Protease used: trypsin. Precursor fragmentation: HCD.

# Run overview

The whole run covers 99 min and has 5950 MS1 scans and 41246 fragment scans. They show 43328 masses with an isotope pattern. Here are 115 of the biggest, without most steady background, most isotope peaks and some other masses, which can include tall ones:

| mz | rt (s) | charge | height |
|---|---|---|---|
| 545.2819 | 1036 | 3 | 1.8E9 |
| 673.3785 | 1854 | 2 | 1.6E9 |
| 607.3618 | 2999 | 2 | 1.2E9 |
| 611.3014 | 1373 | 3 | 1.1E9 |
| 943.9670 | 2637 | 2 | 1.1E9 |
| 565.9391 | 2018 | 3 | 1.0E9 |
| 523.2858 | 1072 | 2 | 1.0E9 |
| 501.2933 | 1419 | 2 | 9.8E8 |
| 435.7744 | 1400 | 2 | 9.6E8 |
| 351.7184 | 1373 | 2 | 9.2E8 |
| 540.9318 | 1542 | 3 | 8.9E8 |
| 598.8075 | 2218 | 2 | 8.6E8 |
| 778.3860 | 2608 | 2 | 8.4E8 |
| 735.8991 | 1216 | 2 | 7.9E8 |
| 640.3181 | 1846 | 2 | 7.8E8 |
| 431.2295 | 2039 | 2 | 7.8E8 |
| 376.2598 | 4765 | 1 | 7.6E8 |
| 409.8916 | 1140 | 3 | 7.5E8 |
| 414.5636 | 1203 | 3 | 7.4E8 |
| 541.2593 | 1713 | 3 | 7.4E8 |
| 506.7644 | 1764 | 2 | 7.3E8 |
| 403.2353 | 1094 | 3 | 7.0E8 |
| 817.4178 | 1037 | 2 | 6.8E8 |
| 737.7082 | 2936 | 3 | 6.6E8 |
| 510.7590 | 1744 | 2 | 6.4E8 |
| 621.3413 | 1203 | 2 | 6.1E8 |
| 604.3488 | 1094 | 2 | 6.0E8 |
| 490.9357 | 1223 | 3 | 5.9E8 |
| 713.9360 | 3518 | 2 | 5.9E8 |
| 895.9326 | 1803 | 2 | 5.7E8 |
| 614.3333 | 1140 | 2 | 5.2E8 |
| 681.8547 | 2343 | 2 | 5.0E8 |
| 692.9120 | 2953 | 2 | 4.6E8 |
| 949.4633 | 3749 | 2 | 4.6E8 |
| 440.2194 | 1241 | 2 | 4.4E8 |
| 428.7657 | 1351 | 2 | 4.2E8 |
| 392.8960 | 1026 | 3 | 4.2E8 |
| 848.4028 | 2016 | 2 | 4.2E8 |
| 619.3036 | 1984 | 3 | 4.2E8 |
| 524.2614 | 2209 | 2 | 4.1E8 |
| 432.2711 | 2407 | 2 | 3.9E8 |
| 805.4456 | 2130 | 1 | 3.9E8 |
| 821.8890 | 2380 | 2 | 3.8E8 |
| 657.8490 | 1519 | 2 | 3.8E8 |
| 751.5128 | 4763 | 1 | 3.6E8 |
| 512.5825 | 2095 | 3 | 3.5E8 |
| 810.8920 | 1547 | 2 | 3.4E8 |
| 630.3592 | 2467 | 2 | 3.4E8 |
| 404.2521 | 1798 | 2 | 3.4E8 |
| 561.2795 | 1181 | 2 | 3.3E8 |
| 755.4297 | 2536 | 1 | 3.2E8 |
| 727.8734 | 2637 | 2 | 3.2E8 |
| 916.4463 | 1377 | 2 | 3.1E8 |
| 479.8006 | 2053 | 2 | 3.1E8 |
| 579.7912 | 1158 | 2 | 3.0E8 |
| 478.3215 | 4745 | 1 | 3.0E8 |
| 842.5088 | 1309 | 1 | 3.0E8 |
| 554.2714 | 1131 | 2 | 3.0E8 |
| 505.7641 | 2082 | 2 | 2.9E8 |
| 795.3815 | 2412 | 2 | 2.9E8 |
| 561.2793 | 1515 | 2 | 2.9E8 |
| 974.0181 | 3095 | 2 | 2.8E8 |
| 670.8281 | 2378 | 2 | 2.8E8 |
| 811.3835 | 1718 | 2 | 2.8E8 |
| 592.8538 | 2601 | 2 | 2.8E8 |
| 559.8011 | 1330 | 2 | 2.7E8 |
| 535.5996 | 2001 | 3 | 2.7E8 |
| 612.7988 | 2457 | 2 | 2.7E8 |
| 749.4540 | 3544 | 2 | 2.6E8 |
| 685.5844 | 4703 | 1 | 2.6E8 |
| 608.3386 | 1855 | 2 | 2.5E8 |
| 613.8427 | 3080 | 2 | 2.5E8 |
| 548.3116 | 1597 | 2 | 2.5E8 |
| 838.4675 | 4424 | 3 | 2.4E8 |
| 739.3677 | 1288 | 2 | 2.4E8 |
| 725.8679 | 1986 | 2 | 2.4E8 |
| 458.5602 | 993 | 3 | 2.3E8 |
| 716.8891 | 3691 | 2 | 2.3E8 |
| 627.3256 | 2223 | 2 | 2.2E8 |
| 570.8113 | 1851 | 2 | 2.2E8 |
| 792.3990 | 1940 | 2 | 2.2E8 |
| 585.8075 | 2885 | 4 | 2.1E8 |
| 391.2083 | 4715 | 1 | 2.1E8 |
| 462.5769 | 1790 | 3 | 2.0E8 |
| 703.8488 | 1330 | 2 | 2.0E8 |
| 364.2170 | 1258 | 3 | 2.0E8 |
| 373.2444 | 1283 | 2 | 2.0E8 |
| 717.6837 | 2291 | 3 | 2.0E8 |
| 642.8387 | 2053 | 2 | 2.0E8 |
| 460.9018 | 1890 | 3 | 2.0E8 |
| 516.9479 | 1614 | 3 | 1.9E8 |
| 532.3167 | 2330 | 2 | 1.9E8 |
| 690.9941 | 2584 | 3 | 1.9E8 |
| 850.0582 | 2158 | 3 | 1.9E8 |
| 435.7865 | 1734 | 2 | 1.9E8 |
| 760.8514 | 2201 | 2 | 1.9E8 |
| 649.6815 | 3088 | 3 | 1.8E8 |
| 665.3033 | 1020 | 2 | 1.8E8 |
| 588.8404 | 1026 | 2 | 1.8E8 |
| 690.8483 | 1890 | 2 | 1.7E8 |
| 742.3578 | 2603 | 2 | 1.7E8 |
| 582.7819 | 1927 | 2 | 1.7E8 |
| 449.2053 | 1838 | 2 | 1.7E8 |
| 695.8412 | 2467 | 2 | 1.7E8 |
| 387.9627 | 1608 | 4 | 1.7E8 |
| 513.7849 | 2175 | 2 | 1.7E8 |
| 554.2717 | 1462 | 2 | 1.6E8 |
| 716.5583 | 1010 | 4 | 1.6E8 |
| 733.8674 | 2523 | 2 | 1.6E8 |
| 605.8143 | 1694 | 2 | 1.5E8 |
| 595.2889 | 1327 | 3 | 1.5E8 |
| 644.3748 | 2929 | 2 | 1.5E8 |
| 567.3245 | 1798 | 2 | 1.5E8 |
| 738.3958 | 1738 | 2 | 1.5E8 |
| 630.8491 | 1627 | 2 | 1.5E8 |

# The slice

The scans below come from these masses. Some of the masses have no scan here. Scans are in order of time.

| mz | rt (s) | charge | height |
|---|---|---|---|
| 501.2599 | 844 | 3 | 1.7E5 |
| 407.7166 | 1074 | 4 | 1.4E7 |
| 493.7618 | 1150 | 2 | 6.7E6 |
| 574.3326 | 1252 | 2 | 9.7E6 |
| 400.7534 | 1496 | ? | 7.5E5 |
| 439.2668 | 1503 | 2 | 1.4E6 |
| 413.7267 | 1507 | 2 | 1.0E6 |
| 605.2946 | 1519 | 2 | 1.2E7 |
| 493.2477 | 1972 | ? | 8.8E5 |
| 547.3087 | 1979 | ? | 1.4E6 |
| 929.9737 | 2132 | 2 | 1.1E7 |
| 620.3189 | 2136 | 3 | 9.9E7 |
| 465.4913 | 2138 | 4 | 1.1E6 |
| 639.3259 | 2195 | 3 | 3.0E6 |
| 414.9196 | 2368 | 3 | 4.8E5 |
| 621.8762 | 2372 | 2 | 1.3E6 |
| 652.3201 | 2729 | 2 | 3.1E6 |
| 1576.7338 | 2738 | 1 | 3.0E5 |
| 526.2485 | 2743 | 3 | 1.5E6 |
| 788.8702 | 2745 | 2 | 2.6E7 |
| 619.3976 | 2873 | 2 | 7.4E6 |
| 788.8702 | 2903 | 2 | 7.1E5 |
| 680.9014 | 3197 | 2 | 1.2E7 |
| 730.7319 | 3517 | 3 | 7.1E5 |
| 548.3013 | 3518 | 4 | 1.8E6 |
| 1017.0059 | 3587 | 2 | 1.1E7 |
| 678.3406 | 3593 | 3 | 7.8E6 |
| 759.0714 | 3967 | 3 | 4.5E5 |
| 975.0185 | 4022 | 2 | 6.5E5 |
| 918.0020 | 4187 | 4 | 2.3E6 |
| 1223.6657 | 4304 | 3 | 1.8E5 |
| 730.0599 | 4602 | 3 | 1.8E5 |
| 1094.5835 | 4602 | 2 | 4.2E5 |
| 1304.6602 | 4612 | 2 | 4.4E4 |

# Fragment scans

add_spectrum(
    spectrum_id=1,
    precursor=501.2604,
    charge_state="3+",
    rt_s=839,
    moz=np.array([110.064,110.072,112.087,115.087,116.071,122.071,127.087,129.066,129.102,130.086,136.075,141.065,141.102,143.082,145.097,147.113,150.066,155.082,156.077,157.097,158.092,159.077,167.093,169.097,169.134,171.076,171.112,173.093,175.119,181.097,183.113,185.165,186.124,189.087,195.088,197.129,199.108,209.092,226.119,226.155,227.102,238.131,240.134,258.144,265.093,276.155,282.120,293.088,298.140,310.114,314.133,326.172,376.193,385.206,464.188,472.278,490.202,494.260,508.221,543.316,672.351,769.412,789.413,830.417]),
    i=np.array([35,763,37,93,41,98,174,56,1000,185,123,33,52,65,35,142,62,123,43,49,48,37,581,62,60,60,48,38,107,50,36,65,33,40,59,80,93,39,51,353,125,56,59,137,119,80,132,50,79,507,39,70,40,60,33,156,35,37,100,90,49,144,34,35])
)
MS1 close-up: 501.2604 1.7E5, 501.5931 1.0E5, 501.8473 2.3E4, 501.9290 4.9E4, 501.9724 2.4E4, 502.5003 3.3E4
Potential peptides:
* H(+57.02)DPTPKPEAPVEK (50%)
* (+57.02)-HDPTPKPEAPVEK (35%)
Fragment matches for the leading candidate: 129.102 (y1-H2O), 110.072 (imm(H)), 167.093 (a1), 310.114 (b2), 226.155 (internal PK), 130.086 (y1-NH3), 472.278 (y4), 769.412 (y7), 147.113 (y1), 258.144 (y2-H2O), 282.120 (a2), 227.102 (internal PE), 508.221 (b4), 199.108 (internal PT), 543.316 (y5), 197.129 (internal PV), 276.155 (y2), 298.140 (internal PEA), 326.172 (internal PVE), 169.097 (internal AP), 385.206 (y7^2+), 169.134 (internal PV-CO), 141.102 (internal AP-CO), 181.097 (internal PT-H2O), 672.351 (y6), 171.112 (internal PT-CO), 209.092 (internal PE-H2O), 314.133 (internal DPT), 494.260 (internal PEAPV), 490.202 (b4-H2O), 830.417 (b7)

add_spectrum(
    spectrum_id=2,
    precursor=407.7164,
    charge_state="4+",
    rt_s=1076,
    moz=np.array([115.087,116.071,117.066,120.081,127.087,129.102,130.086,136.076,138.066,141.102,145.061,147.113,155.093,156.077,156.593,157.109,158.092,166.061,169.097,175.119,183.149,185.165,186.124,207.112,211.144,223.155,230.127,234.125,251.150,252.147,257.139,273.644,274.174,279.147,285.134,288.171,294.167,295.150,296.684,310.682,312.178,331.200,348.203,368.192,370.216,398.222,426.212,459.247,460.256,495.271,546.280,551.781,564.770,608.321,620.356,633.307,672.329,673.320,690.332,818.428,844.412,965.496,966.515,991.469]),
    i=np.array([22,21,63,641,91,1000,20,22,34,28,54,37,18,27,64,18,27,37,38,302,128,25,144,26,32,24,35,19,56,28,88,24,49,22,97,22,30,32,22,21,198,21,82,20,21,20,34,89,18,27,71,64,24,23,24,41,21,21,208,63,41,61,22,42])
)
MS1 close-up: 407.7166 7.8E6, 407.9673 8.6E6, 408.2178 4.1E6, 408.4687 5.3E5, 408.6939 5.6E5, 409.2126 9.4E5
Potential peptides: no peptide assigned

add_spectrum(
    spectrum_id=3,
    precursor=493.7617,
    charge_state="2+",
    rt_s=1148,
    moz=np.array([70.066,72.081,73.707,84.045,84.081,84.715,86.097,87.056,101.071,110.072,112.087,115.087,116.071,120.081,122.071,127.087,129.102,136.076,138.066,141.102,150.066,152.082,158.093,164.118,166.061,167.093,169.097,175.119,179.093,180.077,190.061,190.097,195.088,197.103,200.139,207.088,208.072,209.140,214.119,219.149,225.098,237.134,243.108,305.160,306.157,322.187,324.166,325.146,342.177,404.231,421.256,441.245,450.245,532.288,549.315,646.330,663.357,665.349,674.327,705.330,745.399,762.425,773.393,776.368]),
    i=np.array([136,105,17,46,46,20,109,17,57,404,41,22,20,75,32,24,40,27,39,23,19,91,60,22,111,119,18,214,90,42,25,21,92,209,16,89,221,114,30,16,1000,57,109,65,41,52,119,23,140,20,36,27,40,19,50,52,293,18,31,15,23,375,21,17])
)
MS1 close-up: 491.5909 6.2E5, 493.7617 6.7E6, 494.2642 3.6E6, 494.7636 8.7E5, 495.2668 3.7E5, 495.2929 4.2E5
Potential peptides:
* SHVNQVFR (99%)
Fragment matches: 225.098 (b2), 110.072 (imm(H)), 762.425 (y6), 663.357 (y5), 175.119 (y1), 197.103 (a2), 342.177 (internal VNQ), 324.166 (b3), 209.140 (internal HV-CO), 243.108 (internal NQ), 72.081 (imm(V)), 207.088 (b2-H2O), 120.081 (imm(F)), 305.160 (y2-NH3), 158.093 (y1-NH3), 101.071 (imm(Q)), 237.134 (internal HV), 646.330 (y5-NH3), 322.187 (y2), 549.315 (y4), 84.045 (imm(Q-NH3)), 306.157 (b3-H2O), 112.087 (imm(R-NH3)), 450.245 (y7^2+), 421.256 (y3), 214.119 (internal VN), 441.245 (internal VNQV), 745.399 (y6-NH3), 404.231 (y3-NH3), 532.288 (y4-NH3), 87.056 (imm(N))

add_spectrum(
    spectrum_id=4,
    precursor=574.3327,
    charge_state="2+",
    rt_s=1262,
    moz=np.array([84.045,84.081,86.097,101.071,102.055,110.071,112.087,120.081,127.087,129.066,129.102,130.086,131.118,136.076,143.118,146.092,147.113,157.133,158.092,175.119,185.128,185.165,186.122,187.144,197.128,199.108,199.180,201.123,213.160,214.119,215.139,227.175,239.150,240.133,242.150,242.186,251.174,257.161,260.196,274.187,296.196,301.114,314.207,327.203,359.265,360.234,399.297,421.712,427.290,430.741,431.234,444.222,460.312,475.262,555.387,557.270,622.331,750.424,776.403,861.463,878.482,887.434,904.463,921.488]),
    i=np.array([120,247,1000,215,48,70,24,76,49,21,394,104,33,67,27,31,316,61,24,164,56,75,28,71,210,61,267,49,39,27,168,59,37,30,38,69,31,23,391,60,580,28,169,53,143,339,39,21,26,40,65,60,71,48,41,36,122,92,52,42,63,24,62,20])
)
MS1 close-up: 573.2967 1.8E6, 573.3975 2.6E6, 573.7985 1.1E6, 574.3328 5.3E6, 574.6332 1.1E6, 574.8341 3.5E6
Potential peptides: no confident match

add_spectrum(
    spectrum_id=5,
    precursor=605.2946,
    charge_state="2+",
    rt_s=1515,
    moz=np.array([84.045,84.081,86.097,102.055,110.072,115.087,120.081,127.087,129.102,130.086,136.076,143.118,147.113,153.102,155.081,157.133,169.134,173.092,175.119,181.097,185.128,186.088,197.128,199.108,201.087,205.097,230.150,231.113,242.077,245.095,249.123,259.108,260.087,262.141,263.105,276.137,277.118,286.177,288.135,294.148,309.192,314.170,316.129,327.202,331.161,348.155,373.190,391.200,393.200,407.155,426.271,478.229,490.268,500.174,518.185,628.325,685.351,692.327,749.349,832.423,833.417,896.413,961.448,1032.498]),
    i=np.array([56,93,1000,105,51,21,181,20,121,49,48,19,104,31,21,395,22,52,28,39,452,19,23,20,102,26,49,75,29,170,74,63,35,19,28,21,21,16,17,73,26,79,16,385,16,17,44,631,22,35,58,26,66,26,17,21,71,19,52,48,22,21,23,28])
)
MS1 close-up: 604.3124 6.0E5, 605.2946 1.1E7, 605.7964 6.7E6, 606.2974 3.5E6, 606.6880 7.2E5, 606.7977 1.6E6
Potential peptides:
* IAEFGSDVPM(+15.99)K (99%)
Fragment matches: 86.097 (imm(L/I)), 391.200 (y3), 185.128 (b2), 157.133 (a2), 327.202 (y3-CH4SO), 120.081 (imm(F)), 245.095 (internal PM(+15.99)), 129.102 (y1-H2O), 102.055 (imm(E)), 147.113 (y1), 201.087 (internal AE), 84.081 (imm(K-NH3)), 314.170 (b3), 294.148 (y2), 685.351 (y7-CH4SO), 490.268 (y4), 426.271 (y4-CH4SO), 84.045 (imm(E-H2O)), 173.092 (internal AE-CO), 749.349 (y7), 230.150 (y2-CH4SO), 130.086 (y1-NH3), 832.423 (y8-CH4SO), 373.190 (y3-H2O), 260.087 (internal GSD), 407.155 (internal FGSD), 242.077 (internal GSD-H2O), 1032.498 (y10-CH4SO), 205.097 (internal FG), 197.128 (internal VP), 169.134 (internal VP-CO), 277.118 (y2-NH3), 276.137 (y2-H2O), 628.325 (y6-CH4SO), 896.413 (y8), 692.327 (y6), 348.155 (internal AEF), 286.177 (a3)

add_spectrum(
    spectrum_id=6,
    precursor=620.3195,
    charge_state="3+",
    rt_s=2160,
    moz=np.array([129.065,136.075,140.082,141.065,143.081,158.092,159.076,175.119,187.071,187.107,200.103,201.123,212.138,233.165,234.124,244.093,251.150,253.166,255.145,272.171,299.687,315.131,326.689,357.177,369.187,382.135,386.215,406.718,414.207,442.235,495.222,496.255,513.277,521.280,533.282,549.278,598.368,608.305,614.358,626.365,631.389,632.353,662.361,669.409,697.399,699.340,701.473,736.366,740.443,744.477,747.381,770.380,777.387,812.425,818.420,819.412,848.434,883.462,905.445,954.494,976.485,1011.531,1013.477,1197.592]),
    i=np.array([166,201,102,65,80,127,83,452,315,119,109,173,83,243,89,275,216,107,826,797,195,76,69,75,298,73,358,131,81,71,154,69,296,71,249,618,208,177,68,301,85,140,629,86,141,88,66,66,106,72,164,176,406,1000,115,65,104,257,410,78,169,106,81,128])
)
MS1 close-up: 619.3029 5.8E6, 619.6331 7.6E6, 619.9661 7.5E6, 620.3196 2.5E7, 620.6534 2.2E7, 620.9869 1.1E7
Potential peptides:
* IRENIADAAGADLYNPR (99%)
Fragment matches: 812.425 (b7), 255.145 (y2-NH3), 272.171 (y2), 662.361 (y5), 549.278 (y4), 175.119 (y1), 905.445 (y8), 777.387 (y6), 386.215 (y3), 187.071 (internal AD), 626.365 (b5), 369.187 (y3-NH3), 513.277 (b4), 244.093 (internal EN), 883.462 (b8), 598.368 (a5), 136.075 (imm(Y)), 976.485 (y9), 129.065 (internal AG), 697.399 (b6), 406.718 (b7^2+), 1197.592 (b12), 158.092 (y1-NH3), 200.103 (internal AAG), 253.166 (b2-NH3), 159.076 (internal AD-CO), 143.081 (internal AA), 954.494 (b9), 315.131 (internal DAAG), 357.177 (internal ENI), 442.235 (b8^2+), 496.255 (b4-NH3)
Apparently also in the isolation window: LHEDLAGSSQADVFNPR [z=3] - 251.150 (b2), 495.222 (b4), 533.282 (y4), 608.305 (b5), 632.353 (y5), 736.366 (b7), 747.381 (y6), 818.420 (y7)

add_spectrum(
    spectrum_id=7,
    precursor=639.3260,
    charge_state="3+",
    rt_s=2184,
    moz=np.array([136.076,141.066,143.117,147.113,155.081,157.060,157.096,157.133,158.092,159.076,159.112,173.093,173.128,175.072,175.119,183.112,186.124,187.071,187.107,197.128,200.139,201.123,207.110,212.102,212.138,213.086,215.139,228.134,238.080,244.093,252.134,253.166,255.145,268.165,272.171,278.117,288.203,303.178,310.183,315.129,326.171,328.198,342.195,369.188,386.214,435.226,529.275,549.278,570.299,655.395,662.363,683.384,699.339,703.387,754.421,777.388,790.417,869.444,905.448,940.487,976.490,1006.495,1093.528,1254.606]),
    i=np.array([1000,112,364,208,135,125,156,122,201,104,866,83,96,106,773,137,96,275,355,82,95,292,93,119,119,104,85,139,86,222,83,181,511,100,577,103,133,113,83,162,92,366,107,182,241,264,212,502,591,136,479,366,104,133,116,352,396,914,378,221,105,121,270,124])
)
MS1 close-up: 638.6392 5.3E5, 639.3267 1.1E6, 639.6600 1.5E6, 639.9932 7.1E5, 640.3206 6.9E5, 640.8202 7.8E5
Potential peptides:
* IRE(+57.02)NIADAAGADLYNPR (35%)
* (+57.02)-IRENIADAAGADLYNPR (35%)
Fragment matches for the leading candidate: 136.076 (imm(Y)), 869.444 (b7), 175.119 (y1), 570.299 (b4), 272.171 (y2), 255.145 (y2-NH3), 549.278 (y4), 662.363 (y5), 905.448 (y8), 683.384 (b5), 777.388 (y6), 187.071 (internal AD), 435.226 (b7^2+), 386.214 (y3), 244.093 (internal GAD), 940.487 (b8), 158.092 (y1-NH3), 369.188 (y3-NH3), 253.166 (b2-NH3), 315.129 (internal DAAG), 228.134 (internal NI), 1254.606 (b12), 212.102 (internal NP), 754.421 (b6), 342.195 (b5^2+), 976.490 (y9), 159.076 (internal AD-CO), 200.139 (internal NI-CO)

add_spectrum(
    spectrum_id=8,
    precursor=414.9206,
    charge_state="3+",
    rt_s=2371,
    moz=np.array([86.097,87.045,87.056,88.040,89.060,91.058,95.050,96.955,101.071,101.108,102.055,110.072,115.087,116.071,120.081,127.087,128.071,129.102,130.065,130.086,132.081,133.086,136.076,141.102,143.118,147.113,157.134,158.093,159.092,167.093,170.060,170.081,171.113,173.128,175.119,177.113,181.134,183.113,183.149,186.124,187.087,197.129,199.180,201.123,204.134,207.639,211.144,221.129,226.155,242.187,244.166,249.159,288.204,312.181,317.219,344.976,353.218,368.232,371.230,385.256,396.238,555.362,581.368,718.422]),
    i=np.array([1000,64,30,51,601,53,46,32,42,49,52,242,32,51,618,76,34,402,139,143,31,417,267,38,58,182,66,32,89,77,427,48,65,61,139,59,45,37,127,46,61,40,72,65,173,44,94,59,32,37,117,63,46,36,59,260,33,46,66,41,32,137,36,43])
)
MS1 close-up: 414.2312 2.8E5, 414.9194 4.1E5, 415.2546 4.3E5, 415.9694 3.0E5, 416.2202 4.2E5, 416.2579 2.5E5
Potential peptides:
* KLEPLFTPLGK (99%)
Fragment matches: 86.097 (imm(L/I)), 120.081 (imm(F)), 129.102 (y1-H2O), 147.113 (y1), 204.134 (y2), 130.086 (y1-NH3), 371.230 (b3), 249.159 (y5-H2O^2+), 317.219 (y3), 177.113 (b3-H2O^2+), 102.055 (imm(E)), 101.108 (a1), 186.124 (y2-H2O), 207.639 (y4^2+), 242.187 (b2), 581.368 (b5), 353.218 (b3-H2O)

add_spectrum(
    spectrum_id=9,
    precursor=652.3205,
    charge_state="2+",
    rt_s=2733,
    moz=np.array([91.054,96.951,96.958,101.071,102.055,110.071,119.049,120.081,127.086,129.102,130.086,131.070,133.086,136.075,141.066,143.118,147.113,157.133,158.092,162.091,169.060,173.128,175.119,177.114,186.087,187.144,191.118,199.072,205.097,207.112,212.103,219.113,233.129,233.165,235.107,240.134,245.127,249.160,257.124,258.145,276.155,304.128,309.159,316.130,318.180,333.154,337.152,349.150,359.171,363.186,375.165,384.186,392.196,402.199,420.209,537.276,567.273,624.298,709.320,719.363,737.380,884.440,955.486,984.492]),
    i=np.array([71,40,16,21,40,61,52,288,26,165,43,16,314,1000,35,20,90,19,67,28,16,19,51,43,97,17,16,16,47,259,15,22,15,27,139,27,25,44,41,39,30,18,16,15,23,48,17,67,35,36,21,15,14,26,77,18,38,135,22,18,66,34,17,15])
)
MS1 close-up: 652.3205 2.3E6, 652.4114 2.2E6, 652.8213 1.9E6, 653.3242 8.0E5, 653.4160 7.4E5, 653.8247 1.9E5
Potential peptides:
* YANAFLGFGSEK (99%)
Fragment matches: 136.075 (imm(Y)), 120.081 (imm(F)), 207.112 (a2), 129.102 (y1-H2O), 235.107 (b2), 624.298 (y6), 186.087 (internal AN), 147.113 (y1), 420.209 (y4), 349.150 (b3), 158.092 (internal AN-CO), 737.380 (y7), 333.154 (internal NAF), 205.097 (internal GF), 130.086 (y1-NH3), 257.124 (internal ANA), 102.055 (imm(E)), 258.145 (y2-H2O), 567.273 (y5), 363.186 (y3), 276.155 (y2), 402.199 (y4-H2O), 318.180 (internal FLG), 219.113 (internal AF), 955.486 (y9), 191.118 (internal AF-CO)

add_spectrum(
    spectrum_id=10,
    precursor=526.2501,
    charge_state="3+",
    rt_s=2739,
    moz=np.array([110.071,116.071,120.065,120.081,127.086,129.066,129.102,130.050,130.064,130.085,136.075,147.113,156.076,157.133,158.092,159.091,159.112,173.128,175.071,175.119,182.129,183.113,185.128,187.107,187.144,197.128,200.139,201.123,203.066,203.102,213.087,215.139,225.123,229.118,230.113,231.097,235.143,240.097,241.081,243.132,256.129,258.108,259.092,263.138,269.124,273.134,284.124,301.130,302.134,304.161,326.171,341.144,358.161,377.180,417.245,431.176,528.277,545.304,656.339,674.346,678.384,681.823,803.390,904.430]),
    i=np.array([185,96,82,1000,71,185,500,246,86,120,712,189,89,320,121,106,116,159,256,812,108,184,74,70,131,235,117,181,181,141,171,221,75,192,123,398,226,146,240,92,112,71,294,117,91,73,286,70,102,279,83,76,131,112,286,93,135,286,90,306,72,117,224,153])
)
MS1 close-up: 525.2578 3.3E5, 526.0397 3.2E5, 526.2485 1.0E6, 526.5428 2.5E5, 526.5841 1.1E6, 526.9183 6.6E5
Potential peptides:
* DSVEEITEEQLER (99%)
Fragment matches: 175.119 (y1), 674.346 (y5), 417.245 (y3), 545.304 (y4), 284.124 (b3-H2O), 304.161 (y2), 175.071 (a2), 803.390 (y6), 203.066 (b2), 904.430 (y7), 528.277 (y4-NH3), 358.161 (internal VEE), 158.092 (y1-NH3), 302.134 (b3), 431.176 (b4), 656.339 (y5-H2O)

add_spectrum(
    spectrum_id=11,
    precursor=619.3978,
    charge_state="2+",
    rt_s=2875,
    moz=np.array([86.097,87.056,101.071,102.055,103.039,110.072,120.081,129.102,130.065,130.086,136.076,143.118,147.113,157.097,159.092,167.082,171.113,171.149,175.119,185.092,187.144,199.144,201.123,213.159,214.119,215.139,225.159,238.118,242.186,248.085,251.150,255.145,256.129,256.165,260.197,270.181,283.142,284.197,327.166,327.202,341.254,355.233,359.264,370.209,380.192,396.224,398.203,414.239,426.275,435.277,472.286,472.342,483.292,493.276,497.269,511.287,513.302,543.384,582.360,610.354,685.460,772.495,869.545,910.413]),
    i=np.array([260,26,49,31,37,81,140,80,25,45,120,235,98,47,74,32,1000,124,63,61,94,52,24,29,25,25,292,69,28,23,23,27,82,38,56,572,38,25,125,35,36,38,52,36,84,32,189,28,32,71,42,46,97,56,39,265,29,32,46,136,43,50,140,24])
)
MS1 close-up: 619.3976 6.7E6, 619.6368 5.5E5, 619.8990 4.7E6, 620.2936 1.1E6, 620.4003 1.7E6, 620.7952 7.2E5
Potential peptides:
* VAVVPSAAALVIK (99%)
Fragment matches: 171.113 (b2), 270.181 (b3), 511.287 (internal PSAAAL), 86.097 (imm(L/I)), 143.118 (a2), 398.203 (internal PSAAA), 869.545 (y9), 327.166 (internal PSAA), 171.149 (internal VV-CO), 147.113 (y1), 256.129 (internal PSA), 129.102 (y1-H2O), 435.277 (y9^2+), 238.118 (internal PSA-H2O), 185.092 (internal PS), 260.197 (y2), 199.144 (internal VV), 359.264 (y3), 772.495 (y8), 157.097 (internal PS-CO), 130.086 (y1-NH3), 685.460 (y7), 355.233 (internal AALV), 256.165 (internal AAL), 341.254 (y3-H2O), 327.202 (internal AAAL), 167.082 (internal PS-H2O), 543.384 (y5), 426.275 (y9-H2O^2+), 213.159 (internal LV), 242.186 (a3), 214.119 (internal AAA), 284.197 (internal ALV)

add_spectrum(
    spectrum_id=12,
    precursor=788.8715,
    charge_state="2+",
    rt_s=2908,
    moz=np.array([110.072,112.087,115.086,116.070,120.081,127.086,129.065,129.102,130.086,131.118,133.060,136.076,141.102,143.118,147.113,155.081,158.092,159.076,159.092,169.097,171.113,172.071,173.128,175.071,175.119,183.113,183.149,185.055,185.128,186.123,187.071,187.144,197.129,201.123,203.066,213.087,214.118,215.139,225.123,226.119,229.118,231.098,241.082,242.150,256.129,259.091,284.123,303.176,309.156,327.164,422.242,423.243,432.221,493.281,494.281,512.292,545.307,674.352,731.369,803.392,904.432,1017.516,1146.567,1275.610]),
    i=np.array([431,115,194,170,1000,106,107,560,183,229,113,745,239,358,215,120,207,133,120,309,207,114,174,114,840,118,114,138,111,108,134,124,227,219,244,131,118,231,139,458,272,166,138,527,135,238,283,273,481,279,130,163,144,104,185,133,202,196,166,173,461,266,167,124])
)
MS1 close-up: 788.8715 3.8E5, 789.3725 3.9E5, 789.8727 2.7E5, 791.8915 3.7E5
The same neutral mass as scan 10, in a different charge state, but 3 min later. Recurring here: scan 10's b2, y1, y4, y5, y6 and y7.
Potential peptides:
* DSVEEITEEQLER (99%)
Fragment matches: 175.119 (y1), 904.432 (y7), 284.123 (b3-H2O), 1017.516 (y8), 203.066 (b2), 158.092 (y1-NH3), 545.307 (y4), 674.352 (y5), 803.392 (y6), 1146.567 (y9), 731.369 (y12^2+), 185.055 (b2-H2O), 1275.610 (y10), 112.087 (imm(R-NH3)), 175.071 (a2)

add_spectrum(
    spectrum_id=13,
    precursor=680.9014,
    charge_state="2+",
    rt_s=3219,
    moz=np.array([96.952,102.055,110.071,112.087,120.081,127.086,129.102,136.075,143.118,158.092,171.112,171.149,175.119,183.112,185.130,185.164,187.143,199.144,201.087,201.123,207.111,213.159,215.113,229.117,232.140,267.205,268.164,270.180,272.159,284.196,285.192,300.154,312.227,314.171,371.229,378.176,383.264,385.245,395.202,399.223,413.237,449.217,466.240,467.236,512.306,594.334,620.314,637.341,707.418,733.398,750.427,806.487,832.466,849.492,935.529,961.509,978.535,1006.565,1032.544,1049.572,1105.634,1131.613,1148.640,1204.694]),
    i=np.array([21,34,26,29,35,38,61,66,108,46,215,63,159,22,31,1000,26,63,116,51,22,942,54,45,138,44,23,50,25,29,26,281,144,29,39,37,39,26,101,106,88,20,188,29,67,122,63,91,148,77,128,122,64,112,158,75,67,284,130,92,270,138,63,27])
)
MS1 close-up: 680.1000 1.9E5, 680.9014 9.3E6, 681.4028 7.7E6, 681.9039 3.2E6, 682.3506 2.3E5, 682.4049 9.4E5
Potential peptides: no confident match

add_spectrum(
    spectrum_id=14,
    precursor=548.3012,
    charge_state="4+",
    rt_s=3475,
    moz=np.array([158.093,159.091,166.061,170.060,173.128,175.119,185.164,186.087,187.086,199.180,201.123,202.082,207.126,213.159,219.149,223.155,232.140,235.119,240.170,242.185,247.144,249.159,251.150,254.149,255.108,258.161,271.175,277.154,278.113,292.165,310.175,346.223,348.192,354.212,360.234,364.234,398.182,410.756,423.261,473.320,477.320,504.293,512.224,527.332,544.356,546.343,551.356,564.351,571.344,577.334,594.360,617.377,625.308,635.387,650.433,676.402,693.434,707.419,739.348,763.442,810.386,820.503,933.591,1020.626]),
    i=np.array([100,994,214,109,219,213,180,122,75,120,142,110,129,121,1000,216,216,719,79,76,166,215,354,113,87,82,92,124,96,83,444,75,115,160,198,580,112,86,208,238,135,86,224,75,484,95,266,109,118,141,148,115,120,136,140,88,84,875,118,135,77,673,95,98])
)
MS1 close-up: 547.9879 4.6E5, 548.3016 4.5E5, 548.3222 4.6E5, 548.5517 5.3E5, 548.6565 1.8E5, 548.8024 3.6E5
Potential peptides:
* FVPHYNLNANSIIYALKGR (50%)
* FVPHYNLNANSILYALKGR (50%)
Fragment matches for the leading candidate: 219.149 (a2), 707.419 (y6), 820.503 (y7), 544.356 (y5), 473.320 (y4), 512.224 (internal PHYN), 232.140 (y2), 175.119 (y1), 360.234 (y3), 247.144 (b2), 354.212 (y6^2+), 625.308 (internal PHYNL), 739.348 (internal PHYNLN), 348.192 (internal IYA), 398.182 (internal PHY), 158.093 (y1-NH3), 1020.626 (y9), 933.591 (y8), 410.756 (y7^2+), 527.332 (y5-NH3)

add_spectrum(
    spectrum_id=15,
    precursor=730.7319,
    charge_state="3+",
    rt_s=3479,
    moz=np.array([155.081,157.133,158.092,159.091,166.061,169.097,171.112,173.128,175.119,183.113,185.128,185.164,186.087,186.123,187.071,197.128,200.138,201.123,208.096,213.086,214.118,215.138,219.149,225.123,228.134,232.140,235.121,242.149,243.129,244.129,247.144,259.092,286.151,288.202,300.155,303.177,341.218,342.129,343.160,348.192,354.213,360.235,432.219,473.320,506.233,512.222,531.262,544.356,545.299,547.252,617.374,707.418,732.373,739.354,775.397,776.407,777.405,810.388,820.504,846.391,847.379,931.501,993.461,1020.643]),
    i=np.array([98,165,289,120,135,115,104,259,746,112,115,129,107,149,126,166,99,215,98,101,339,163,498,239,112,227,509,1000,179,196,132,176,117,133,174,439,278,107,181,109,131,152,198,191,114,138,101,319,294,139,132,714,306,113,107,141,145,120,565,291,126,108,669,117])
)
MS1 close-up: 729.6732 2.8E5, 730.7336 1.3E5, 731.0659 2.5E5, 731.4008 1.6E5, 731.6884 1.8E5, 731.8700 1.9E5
Potential peptides:
* FVPHYNLNANSIIYALKGR (45%)
* FVPHYNLNANSILYALKGR (45%)
Fragment matches for the leading candidate: 175.119 (y1), 707.418 (y6), 820.504 (y7), 219.149 (a2), 544.356 (y5), 158.092 (y1-NH3), 232.140 (y2), 473.320 (y4), 360.235 (y3), 512.222 (internal PHYN), 247.144 (b2), 354.213 (y6^2+), 739.354 (internal PHYNLN), 348.192 (internal IYA)

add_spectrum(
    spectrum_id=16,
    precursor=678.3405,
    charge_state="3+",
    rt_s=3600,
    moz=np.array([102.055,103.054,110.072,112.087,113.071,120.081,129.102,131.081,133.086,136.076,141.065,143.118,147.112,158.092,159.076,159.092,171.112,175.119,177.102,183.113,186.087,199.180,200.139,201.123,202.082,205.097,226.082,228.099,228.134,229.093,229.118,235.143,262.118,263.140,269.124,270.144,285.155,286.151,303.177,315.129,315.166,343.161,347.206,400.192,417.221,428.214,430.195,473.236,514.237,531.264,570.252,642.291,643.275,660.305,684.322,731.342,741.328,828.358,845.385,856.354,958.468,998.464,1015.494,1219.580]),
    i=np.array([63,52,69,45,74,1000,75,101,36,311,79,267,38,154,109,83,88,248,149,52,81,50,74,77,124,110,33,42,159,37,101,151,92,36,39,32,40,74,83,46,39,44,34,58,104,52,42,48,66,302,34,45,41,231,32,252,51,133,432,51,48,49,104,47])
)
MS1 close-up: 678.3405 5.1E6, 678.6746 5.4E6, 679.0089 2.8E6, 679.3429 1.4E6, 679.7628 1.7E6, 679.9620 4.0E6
Potential peptides:
* ASSNLDLLGFGINAENNQR (99%)
Fragment matches: 120.081 (imm(F)), 845.385 (y7), 531.264 (y4), 143.118 (internal LG-CO), 731.342 (y6), 175.119 (y1), 660.305 (y5), 228.134 (internal NL), 158.092 (y1-NH3), 177.102 (internal GF-CO), 828.358 (y7-NH3), 202.082 (internal SN), 205.097 (internal GF), 159.076 (b2), 1015.494 (y9), 417.221 (y3), 131.081 (a2), 229.118 (internal LD), 262.118 (internal GFG), 171.112 (internal LG), 303.177 (y2), 186.087 (internal NA), 141.065 (b2-H2O), 201.123 (internal LD-CO), 200.139 (internal NL-CO), 286.151 (y2-NH3), 514.237 (y4-NH3), 102.055 (imm(E)), 400.192 (y3-NH3), 428.214 (internal INAE), 998.464 (y9-NH3), 473.236 (b5), 958.468 (y8), 1219.580 (y11), 315.129 (internal NAE), 642.291 (y5-H2O), 112.087 (imm(R-NH3)), 343.161 (internal NLD), 228.099 (b3-H2O), 430.195 (internal SNLD), 643.275 (y5-NH3), 285.155 (internal GIN), 315.166 (internal SNL), 229.093 (internal NN), 570.252 (b6-H2O), 684.322 (b7-NH3)

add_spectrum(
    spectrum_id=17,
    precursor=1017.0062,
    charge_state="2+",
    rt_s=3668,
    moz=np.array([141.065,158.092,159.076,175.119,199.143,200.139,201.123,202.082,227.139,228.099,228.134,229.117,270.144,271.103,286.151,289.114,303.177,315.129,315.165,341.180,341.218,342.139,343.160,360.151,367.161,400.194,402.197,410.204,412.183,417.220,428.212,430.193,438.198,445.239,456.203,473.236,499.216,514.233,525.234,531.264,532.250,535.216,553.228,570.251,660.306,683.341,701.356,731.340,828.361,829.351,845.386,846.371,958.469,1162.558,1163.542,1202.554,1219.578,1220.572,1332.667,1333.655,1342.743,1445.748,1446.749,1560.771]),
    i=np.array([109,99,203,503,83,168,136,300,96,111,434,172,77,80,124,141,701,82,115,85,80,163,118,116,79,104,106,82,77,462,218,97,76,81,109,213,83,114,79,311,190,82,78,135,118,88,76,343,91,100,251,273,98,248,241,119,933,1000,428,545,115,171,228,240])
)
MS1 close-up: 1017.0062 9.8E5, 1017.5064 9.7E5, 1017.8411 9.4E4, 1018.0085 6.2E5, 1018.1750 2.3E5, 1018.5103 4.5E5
The same neutral mass as scan 16, in a different charge state. The peaks in common include scan 16's y2, y3, y4, y5, y6, y7, y8 and y11.
Potential peptides:
* ASSNLDLLGFGINAENNQR (99%)
Fragment matches: 1220.572 (y11 isotope), 1219.578 (y11), 303.177 (y2), 175.119 (y1), 417.220 (y3), 228.134 (internal NL), 1332.667 (y12), 731.340 (y6), 531.264 (y4), 202.082 (internal SN), 845.386 (y7), 1162.558 (y10), 1560.771 (y14), 1446.749 (y13 isotope), 428.212 (internal INAE), 473.236 (b5), 159.076 (b2), 229.117 (internal LD), 1445.748 (y13), 200.139 (internal NL-CO), 342.139 (b4-H2O), 289.114 (internal SSN), 201.123 (internal LD-CO), 570.251 (b6-H2O), 286.151 (y2-NH3), 1202.554 (y11-NH3), 660.306 (y5), 343.160 (internal NLD), 360.151 (b4), 315.165 (internal SNL), 514.233 (y4-NH3), 228.099 (b3-H2O), 456.203 (b5-NH3), 141.065 (b2-H2O), 402.197 (internal SSNL), 400.194 (y3-NH3), 158.092 (y1-NH3), 958.469 (y8), 430.193 (internal SNLD), 828.361 (y7-NH3), 683.341 (b7-H2O), 315.129 (internal NAE), 445.239 (a5), 271.103 (internal SSN-H2O)

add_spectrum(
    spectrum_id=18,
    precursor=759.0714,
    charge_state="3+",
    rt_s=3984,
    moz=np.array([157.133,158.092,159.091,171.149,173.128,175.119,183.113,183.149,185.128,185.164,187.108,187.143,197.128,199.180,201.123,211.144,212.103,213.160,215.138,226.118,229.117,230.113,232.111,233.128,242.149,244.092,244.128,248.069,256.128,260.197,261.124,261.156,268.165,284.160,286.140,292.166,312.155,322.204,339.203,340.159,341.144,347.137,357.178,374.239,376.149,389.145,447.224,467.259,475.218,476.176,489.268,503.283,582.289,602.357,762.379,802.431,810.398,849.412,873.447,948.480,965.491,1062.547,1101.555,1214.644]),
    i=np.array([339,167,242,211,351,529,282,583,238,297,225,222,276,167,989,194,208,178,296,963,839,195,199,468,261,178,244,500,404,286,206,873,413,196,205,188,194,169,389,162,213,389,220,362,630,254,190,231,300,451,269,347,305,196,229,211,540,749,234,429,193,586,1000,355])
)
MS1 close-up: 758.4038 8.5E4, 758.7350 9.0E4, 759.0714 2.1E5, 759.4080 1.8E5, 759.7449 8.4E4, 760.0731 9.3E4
Potential peptides:
* KYPQLQDLDILVSC(+57.02)VEINK (99%)
Fragment matches: 1101.555 (b9), 261.156 (y2), 849.412 (y7), 948.480 (y8), 339.203 (internal PQL), 347.137 (internal VSC(+57.02)), 374.239 (y3), 1214.644 (b10), 503.283 (y4), 582.289 (internal PQLQD), 244.128 (y2-NH3), 873.447 (b7), 467.259 (internal PQLQ), 762.379 (y6), 357.178 (internal LQD), 602.357 (y5), 292.166 (b2)

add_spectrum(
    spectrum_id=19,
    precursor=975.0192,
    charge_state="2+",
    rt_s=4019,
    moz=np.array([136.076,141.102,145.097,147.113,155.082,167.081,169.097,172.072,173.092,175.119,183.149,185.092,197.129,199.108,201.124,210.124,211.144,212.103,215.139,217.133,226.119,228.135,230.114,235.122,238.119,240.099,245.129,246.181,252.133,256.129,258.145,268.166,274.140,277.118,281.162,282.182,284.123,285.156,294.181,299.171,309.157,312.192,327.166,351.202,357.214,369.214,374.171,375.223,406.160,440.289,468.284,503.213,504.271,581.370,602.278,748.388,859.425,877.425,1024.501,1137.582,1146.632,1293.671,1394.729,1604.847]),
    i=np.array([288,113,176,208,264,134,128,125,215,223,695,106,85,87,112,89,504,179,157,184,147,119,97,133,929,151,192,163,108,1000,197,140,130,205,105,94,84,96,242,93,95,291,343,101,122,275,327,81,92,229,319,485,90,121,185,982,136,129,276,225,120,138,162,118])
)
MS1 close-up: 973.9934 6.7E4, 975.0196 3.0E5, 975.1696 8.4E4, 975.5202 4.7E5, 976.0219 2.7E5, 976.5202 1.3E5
Potential peptides:
* ATTAPLTGVIFEPFEEVK (99%)
Fragment matches: 256.129 (b3-H2O), 748.388 (y6), 503.213 (internal EPFE), 327.166 (b4-H2O), 374.171 (internal FEP), 468.284 (internal PLTGV), 312.192 (internal PLT), 1024.501 (y8), 369.214 (internal PLTG), 155.082 (b2-H2O), 294.181 (internal PLT-H2O), 1137.582 (y9), 173.092 (b2), 147.113 (y1), 258.145 (internal TGV), 602.278 (internal PFEEV), 145.097 (a2), 246.181 (y2), 1394.729 (y12), 1293.671 (y11), 859.425 (y7-H2O), 274.140 (b3), 877.425 (y7), 357.214 (y3-H2O), 581.370 (internal PLTGVI), 1604.847 (y14), 282.182 (internal APL), 406.160 (internal FEE), 504.271 (y4), 375.223 (y3)

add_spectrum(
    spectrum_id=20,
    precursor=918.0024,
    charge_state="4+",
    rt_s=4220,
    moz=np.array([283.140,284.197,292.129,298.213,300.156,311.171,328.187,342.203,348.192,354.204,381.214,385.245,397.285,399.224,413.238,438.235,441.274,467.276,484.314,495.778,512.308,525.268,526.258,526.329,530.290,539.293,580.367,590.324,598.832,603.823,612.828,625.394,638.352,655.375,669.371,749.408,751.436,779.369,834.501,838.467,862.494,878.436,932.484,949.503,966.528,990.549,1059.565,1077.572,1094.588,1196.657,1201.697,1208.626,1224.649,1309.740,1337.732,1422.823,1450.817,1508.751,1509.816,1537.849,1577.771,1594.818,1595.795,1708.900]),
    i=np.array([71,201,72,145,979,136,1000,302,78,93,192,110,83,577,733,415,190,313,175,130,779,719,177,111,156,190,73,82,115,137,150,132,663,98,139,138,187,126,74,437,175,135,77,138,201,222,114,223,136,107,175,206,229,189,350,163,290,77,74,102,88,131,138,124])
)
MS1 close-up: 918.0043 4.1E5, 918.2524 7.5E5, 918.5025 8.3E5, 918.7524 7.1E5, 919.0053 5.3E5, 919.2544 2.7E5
Potential peptides:
* VLDLAIPVNRPGQIQSFLLSGNQNQQSILSGFSK (45%)
* VLDLAIPVNRPGQLQSFLLSGNQNQQSILSGFSK (45%)
Fragment matches for the leading candidate: 328.187 (b3), 300.156 (internal DLA), 512.308 (b5), 413.238 (internal LDLA), 525.268 (y5), 638.352 (y6), 838.467 (y8), 438.235 (y4), 467.276 (internal PVNR), 342.203 (internal LDL), 1208.626 (y11), 966.528 (y9), 381.214 (y3), 441.274 (b4), 751.436 (y7), 484.314 (a5), 298.213 (internal LAI), 949.503 (y9-NH3), 311.171 (internal PVN), 1094.588 (y10), 625.394 (b6), 1577.771 (y15-NH3), 348.192 (internal SFL), 292.129 (internal SGF), 283.140 (internal PGQ)

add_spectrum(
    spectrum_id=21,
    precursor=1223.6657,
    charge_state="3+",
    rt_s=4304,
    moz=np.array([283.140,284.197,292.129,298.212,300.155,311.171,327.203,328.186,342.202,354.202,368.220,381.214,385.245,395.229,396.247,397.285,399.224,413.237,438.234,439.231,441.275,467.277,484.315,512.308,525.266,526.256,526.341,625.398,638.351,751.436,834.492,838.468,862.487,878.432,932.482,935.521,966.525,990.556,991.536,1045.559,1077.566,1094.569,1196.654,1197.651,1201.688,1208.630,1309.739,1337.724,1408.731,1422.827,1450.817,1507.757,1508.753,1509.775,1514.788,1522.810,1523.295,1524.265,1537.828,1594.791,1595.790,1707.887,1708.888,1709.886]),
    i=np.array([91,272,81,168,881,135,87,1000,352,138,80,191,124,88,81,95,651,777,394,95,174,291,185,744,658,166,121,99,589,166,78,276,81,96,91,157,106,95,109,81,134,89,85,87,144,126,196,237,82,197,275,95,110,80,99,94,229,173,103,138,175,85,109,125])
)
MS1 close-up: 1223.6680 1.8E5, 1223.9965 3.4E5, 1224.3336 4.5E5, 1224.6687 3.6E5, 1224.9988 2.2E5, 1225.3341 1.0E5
Potential peptides:
* VLDLAIPVNRPGQIQSFLLSGNQNQQSILSGFSK (45%)
* VLDLAIPVNRPGQLQSFLLSGNQNQQSILSGFSK (45%)
Fragment matches for the leading candidate: 328.186 (b3), 300.155 (internal DLA), 413.237 (internal LDLA), 512.308 (b5), 525.266 (y5), 638.351 (y6), 438.234 (y4), 342.202 (internal LDL), 467.277 (internal PVNR), 838.468 (y8), 381.214 (y3), 484.315 (a5), 1595.790 (y15 isotope), 441.275 (b4), 298.212 (internal LAI), 751.436 (y7), 1594.791 (y15), 311.171 (y6-NH3^2+), 1077.566 (y10-NH3), 1208.630 (y11), 1709.886 (b32-NH3^2+), 1508.753 (y14 isotope), 1708.888 (y16 isotope), 966.525 (y9), 625.398 (b6), 1507.757 (y14), 1522.810 (y28^2+), 283.140 (internal PGQ), 1094.569 (y10), 1707.887 (y16), 292.129 (internal SGF)

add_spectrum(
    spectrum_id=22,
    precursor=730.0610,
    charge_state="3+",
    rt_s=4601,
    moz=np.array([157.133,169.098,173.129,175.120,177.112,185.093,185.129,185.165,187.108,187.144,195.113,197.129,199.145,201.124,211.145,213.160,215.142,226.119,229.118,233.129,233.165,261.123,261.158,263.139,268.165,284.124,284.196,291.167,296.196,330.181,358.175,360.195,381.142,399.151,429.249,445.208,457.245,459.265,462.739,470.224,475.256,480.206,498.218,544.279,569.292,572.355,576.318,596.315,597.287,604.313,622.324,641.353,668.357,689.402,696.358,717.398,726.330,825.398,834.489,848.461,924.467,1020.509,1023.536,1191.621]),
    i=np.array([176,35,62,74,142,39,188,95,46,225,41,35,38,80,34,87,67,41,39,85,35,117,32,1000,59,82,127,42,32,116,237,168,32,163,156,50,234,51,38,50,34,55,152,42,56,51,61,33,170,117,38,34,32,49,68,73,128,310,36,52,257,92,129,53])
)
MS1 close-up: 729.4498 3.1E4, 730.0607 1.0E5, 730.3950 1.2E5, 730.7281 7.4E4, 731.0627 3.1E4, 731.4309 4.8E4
Potential peptides:
* VPGEDVVEVVVSPPYVFLPF (90%)
Fragment matches: 263.139 (y2), 825.398 (b8), 924.467 (b9), 358.175 (internal PPY), 457.245 (internal PPYV), 597.287 (b6), 399.151 (internal PGED), 498.218 (b5), 1023.536 (b10), 604.313 (internal PPYVF), 284.124 (internal PGE), 717.398 (internal PPYVFL), 696.358 (b7), 569.292 (a6), 480.206 (b5-H2O), 1191.621 (b12-H2O), 470.224 (a5), 445.208 (internal SPPY), 197.129 (b2), 668.357 (a7)

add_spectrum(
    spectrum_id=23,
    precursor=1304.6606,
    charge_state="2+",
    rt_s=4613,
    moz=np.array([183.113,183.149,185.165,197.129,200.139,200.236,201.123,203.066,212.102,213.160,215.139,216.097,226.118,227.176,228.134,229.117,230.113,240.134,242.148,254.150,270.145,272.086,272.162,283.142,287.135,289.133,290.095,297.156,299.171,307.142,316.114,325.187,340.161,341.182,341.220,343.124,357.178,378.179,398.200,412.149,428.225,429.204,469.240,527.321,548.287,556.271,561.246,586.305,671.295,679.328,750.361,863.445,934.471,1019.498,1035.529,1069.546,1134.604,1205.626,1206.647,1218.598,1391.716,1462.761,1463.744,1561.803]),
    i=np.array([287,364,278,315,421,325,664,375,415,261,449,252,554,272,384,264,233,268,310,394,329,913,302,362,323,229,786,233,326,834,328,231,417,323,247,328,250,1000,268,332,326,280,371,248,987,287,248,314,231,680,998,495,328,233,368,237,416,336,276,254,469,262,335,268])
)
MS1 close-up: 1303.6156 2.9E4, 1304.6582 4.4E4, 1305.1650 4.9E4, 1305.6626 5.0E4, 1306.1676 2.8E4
Potential peptides:
* SDSLASAGATSVVAWAVTALAMGLAC(+57.02)K (99%)
Fragment matches: 378.179 (y3), 750.361 (y7), 548.287 (y5), 272.086 (b3-H2O), 307.142 (y2), 290.095 (b3), 679.328 (y6), 201.123 (internal SL), 863.445 (y8), 1391.716 (y13), 1134.604 (y11), 212.102 (internal ASA-H2O), 254.150 (internal SLA-H2O), 203.066 (b2), 1035.529 (y10), 1205.626 (y12), 934.471 (y9), 428.225 (internal VAWA), 287.135 (internal ASAG), 242.148 (internal GLA), 272.162 (internal SLA), 183.113 (internal SL-H2O), 1561.803 (y15), 1462.761 (y14), 216.097 (internal SAG), 561.246 (b6), 230.113 (internal ASA), 671.295 (b8-H2O), 289.133 (y2-H2O)

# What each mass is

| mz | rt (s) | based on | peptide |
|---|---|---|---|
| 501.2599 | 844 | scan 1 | H(+57.02)DPTPKPEAPVEK (site uncertain) |
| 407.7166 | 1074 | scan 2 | unknown |
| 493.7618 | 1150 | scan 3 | SHVNQVFR |
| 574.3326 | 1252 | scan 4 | unknown |
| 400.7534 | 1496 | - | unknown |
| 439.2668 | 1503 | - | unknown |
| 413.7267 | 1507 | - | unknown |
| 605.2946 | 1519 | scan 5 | IAEFGSDVPM(+15.99)K |
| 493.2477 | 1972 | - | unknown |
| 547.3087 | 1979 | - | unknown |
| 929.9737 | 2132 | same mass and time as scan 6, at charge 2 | IRENIADAAGADLYNPR |
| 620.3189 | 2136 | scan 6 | IRENIADAAGADLYNPR |
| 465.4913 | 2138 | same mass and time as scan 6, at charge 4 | IRENIADAAGADLYNPR |
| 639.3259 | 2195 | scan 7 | IRE(+57.02)NIADAAGADLYNPR (only a guess) |
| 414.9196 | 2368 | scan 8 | KLEPLFTPLGK |
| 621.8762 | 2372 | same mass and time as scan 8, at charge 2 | KLEPLFTPLGK |
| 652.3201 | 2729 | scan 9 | YANAFLGFGSEK |
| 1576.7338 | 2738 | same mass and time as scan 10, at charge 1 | DSVEEITEEQLER |
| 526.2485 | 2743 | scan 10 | DSVEEITEEQLER |
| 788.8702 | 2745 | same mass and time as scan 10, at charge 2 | DSVEEITEEQLER |
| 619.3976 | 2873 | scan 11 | VAVVPSAAALVIK |
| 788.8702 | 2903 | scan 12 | DSVEEITEEQLER |
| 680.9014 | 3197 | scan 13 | unknown |
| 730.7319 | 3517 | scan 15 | FVPHYNLNANSIIYALKGR (I or L uncertain) |
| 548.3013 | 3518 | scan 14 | FVPHYNLNANSIIYALKGR (I or L uncertain) |
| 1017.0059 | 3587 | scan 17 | ASSNLDLLGFGINAENNQR |
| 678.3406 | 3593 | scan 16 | ASSNLDLLGFGINAENNQR |
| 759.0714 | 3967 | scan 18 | KYPQLQDLDILVSC(+57.02)VEINK |
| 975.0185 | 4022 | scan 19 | ATTAPLTGVIFEPFEEVK |
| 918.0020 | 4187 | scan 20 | VLDLAIPVNRPGQIQSFLLSGNQNQQSILSGFSK (I or L uncertain) |
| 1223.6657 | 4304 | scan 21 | VLDLAIPVNRPGQIQSFLLSGNQNQQSILSGFSK (I or L uncertain) |
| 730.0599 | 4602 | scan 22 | VPGEDVVEVVVSPPYVFLPF |
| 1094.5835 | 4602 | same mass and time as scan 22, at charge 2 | VPGEDVVEVVVSPPYVFLPF |
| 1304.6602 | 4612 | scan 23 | SDSLASAGATSVVAWAVTALAMGLAC(+57.02)K |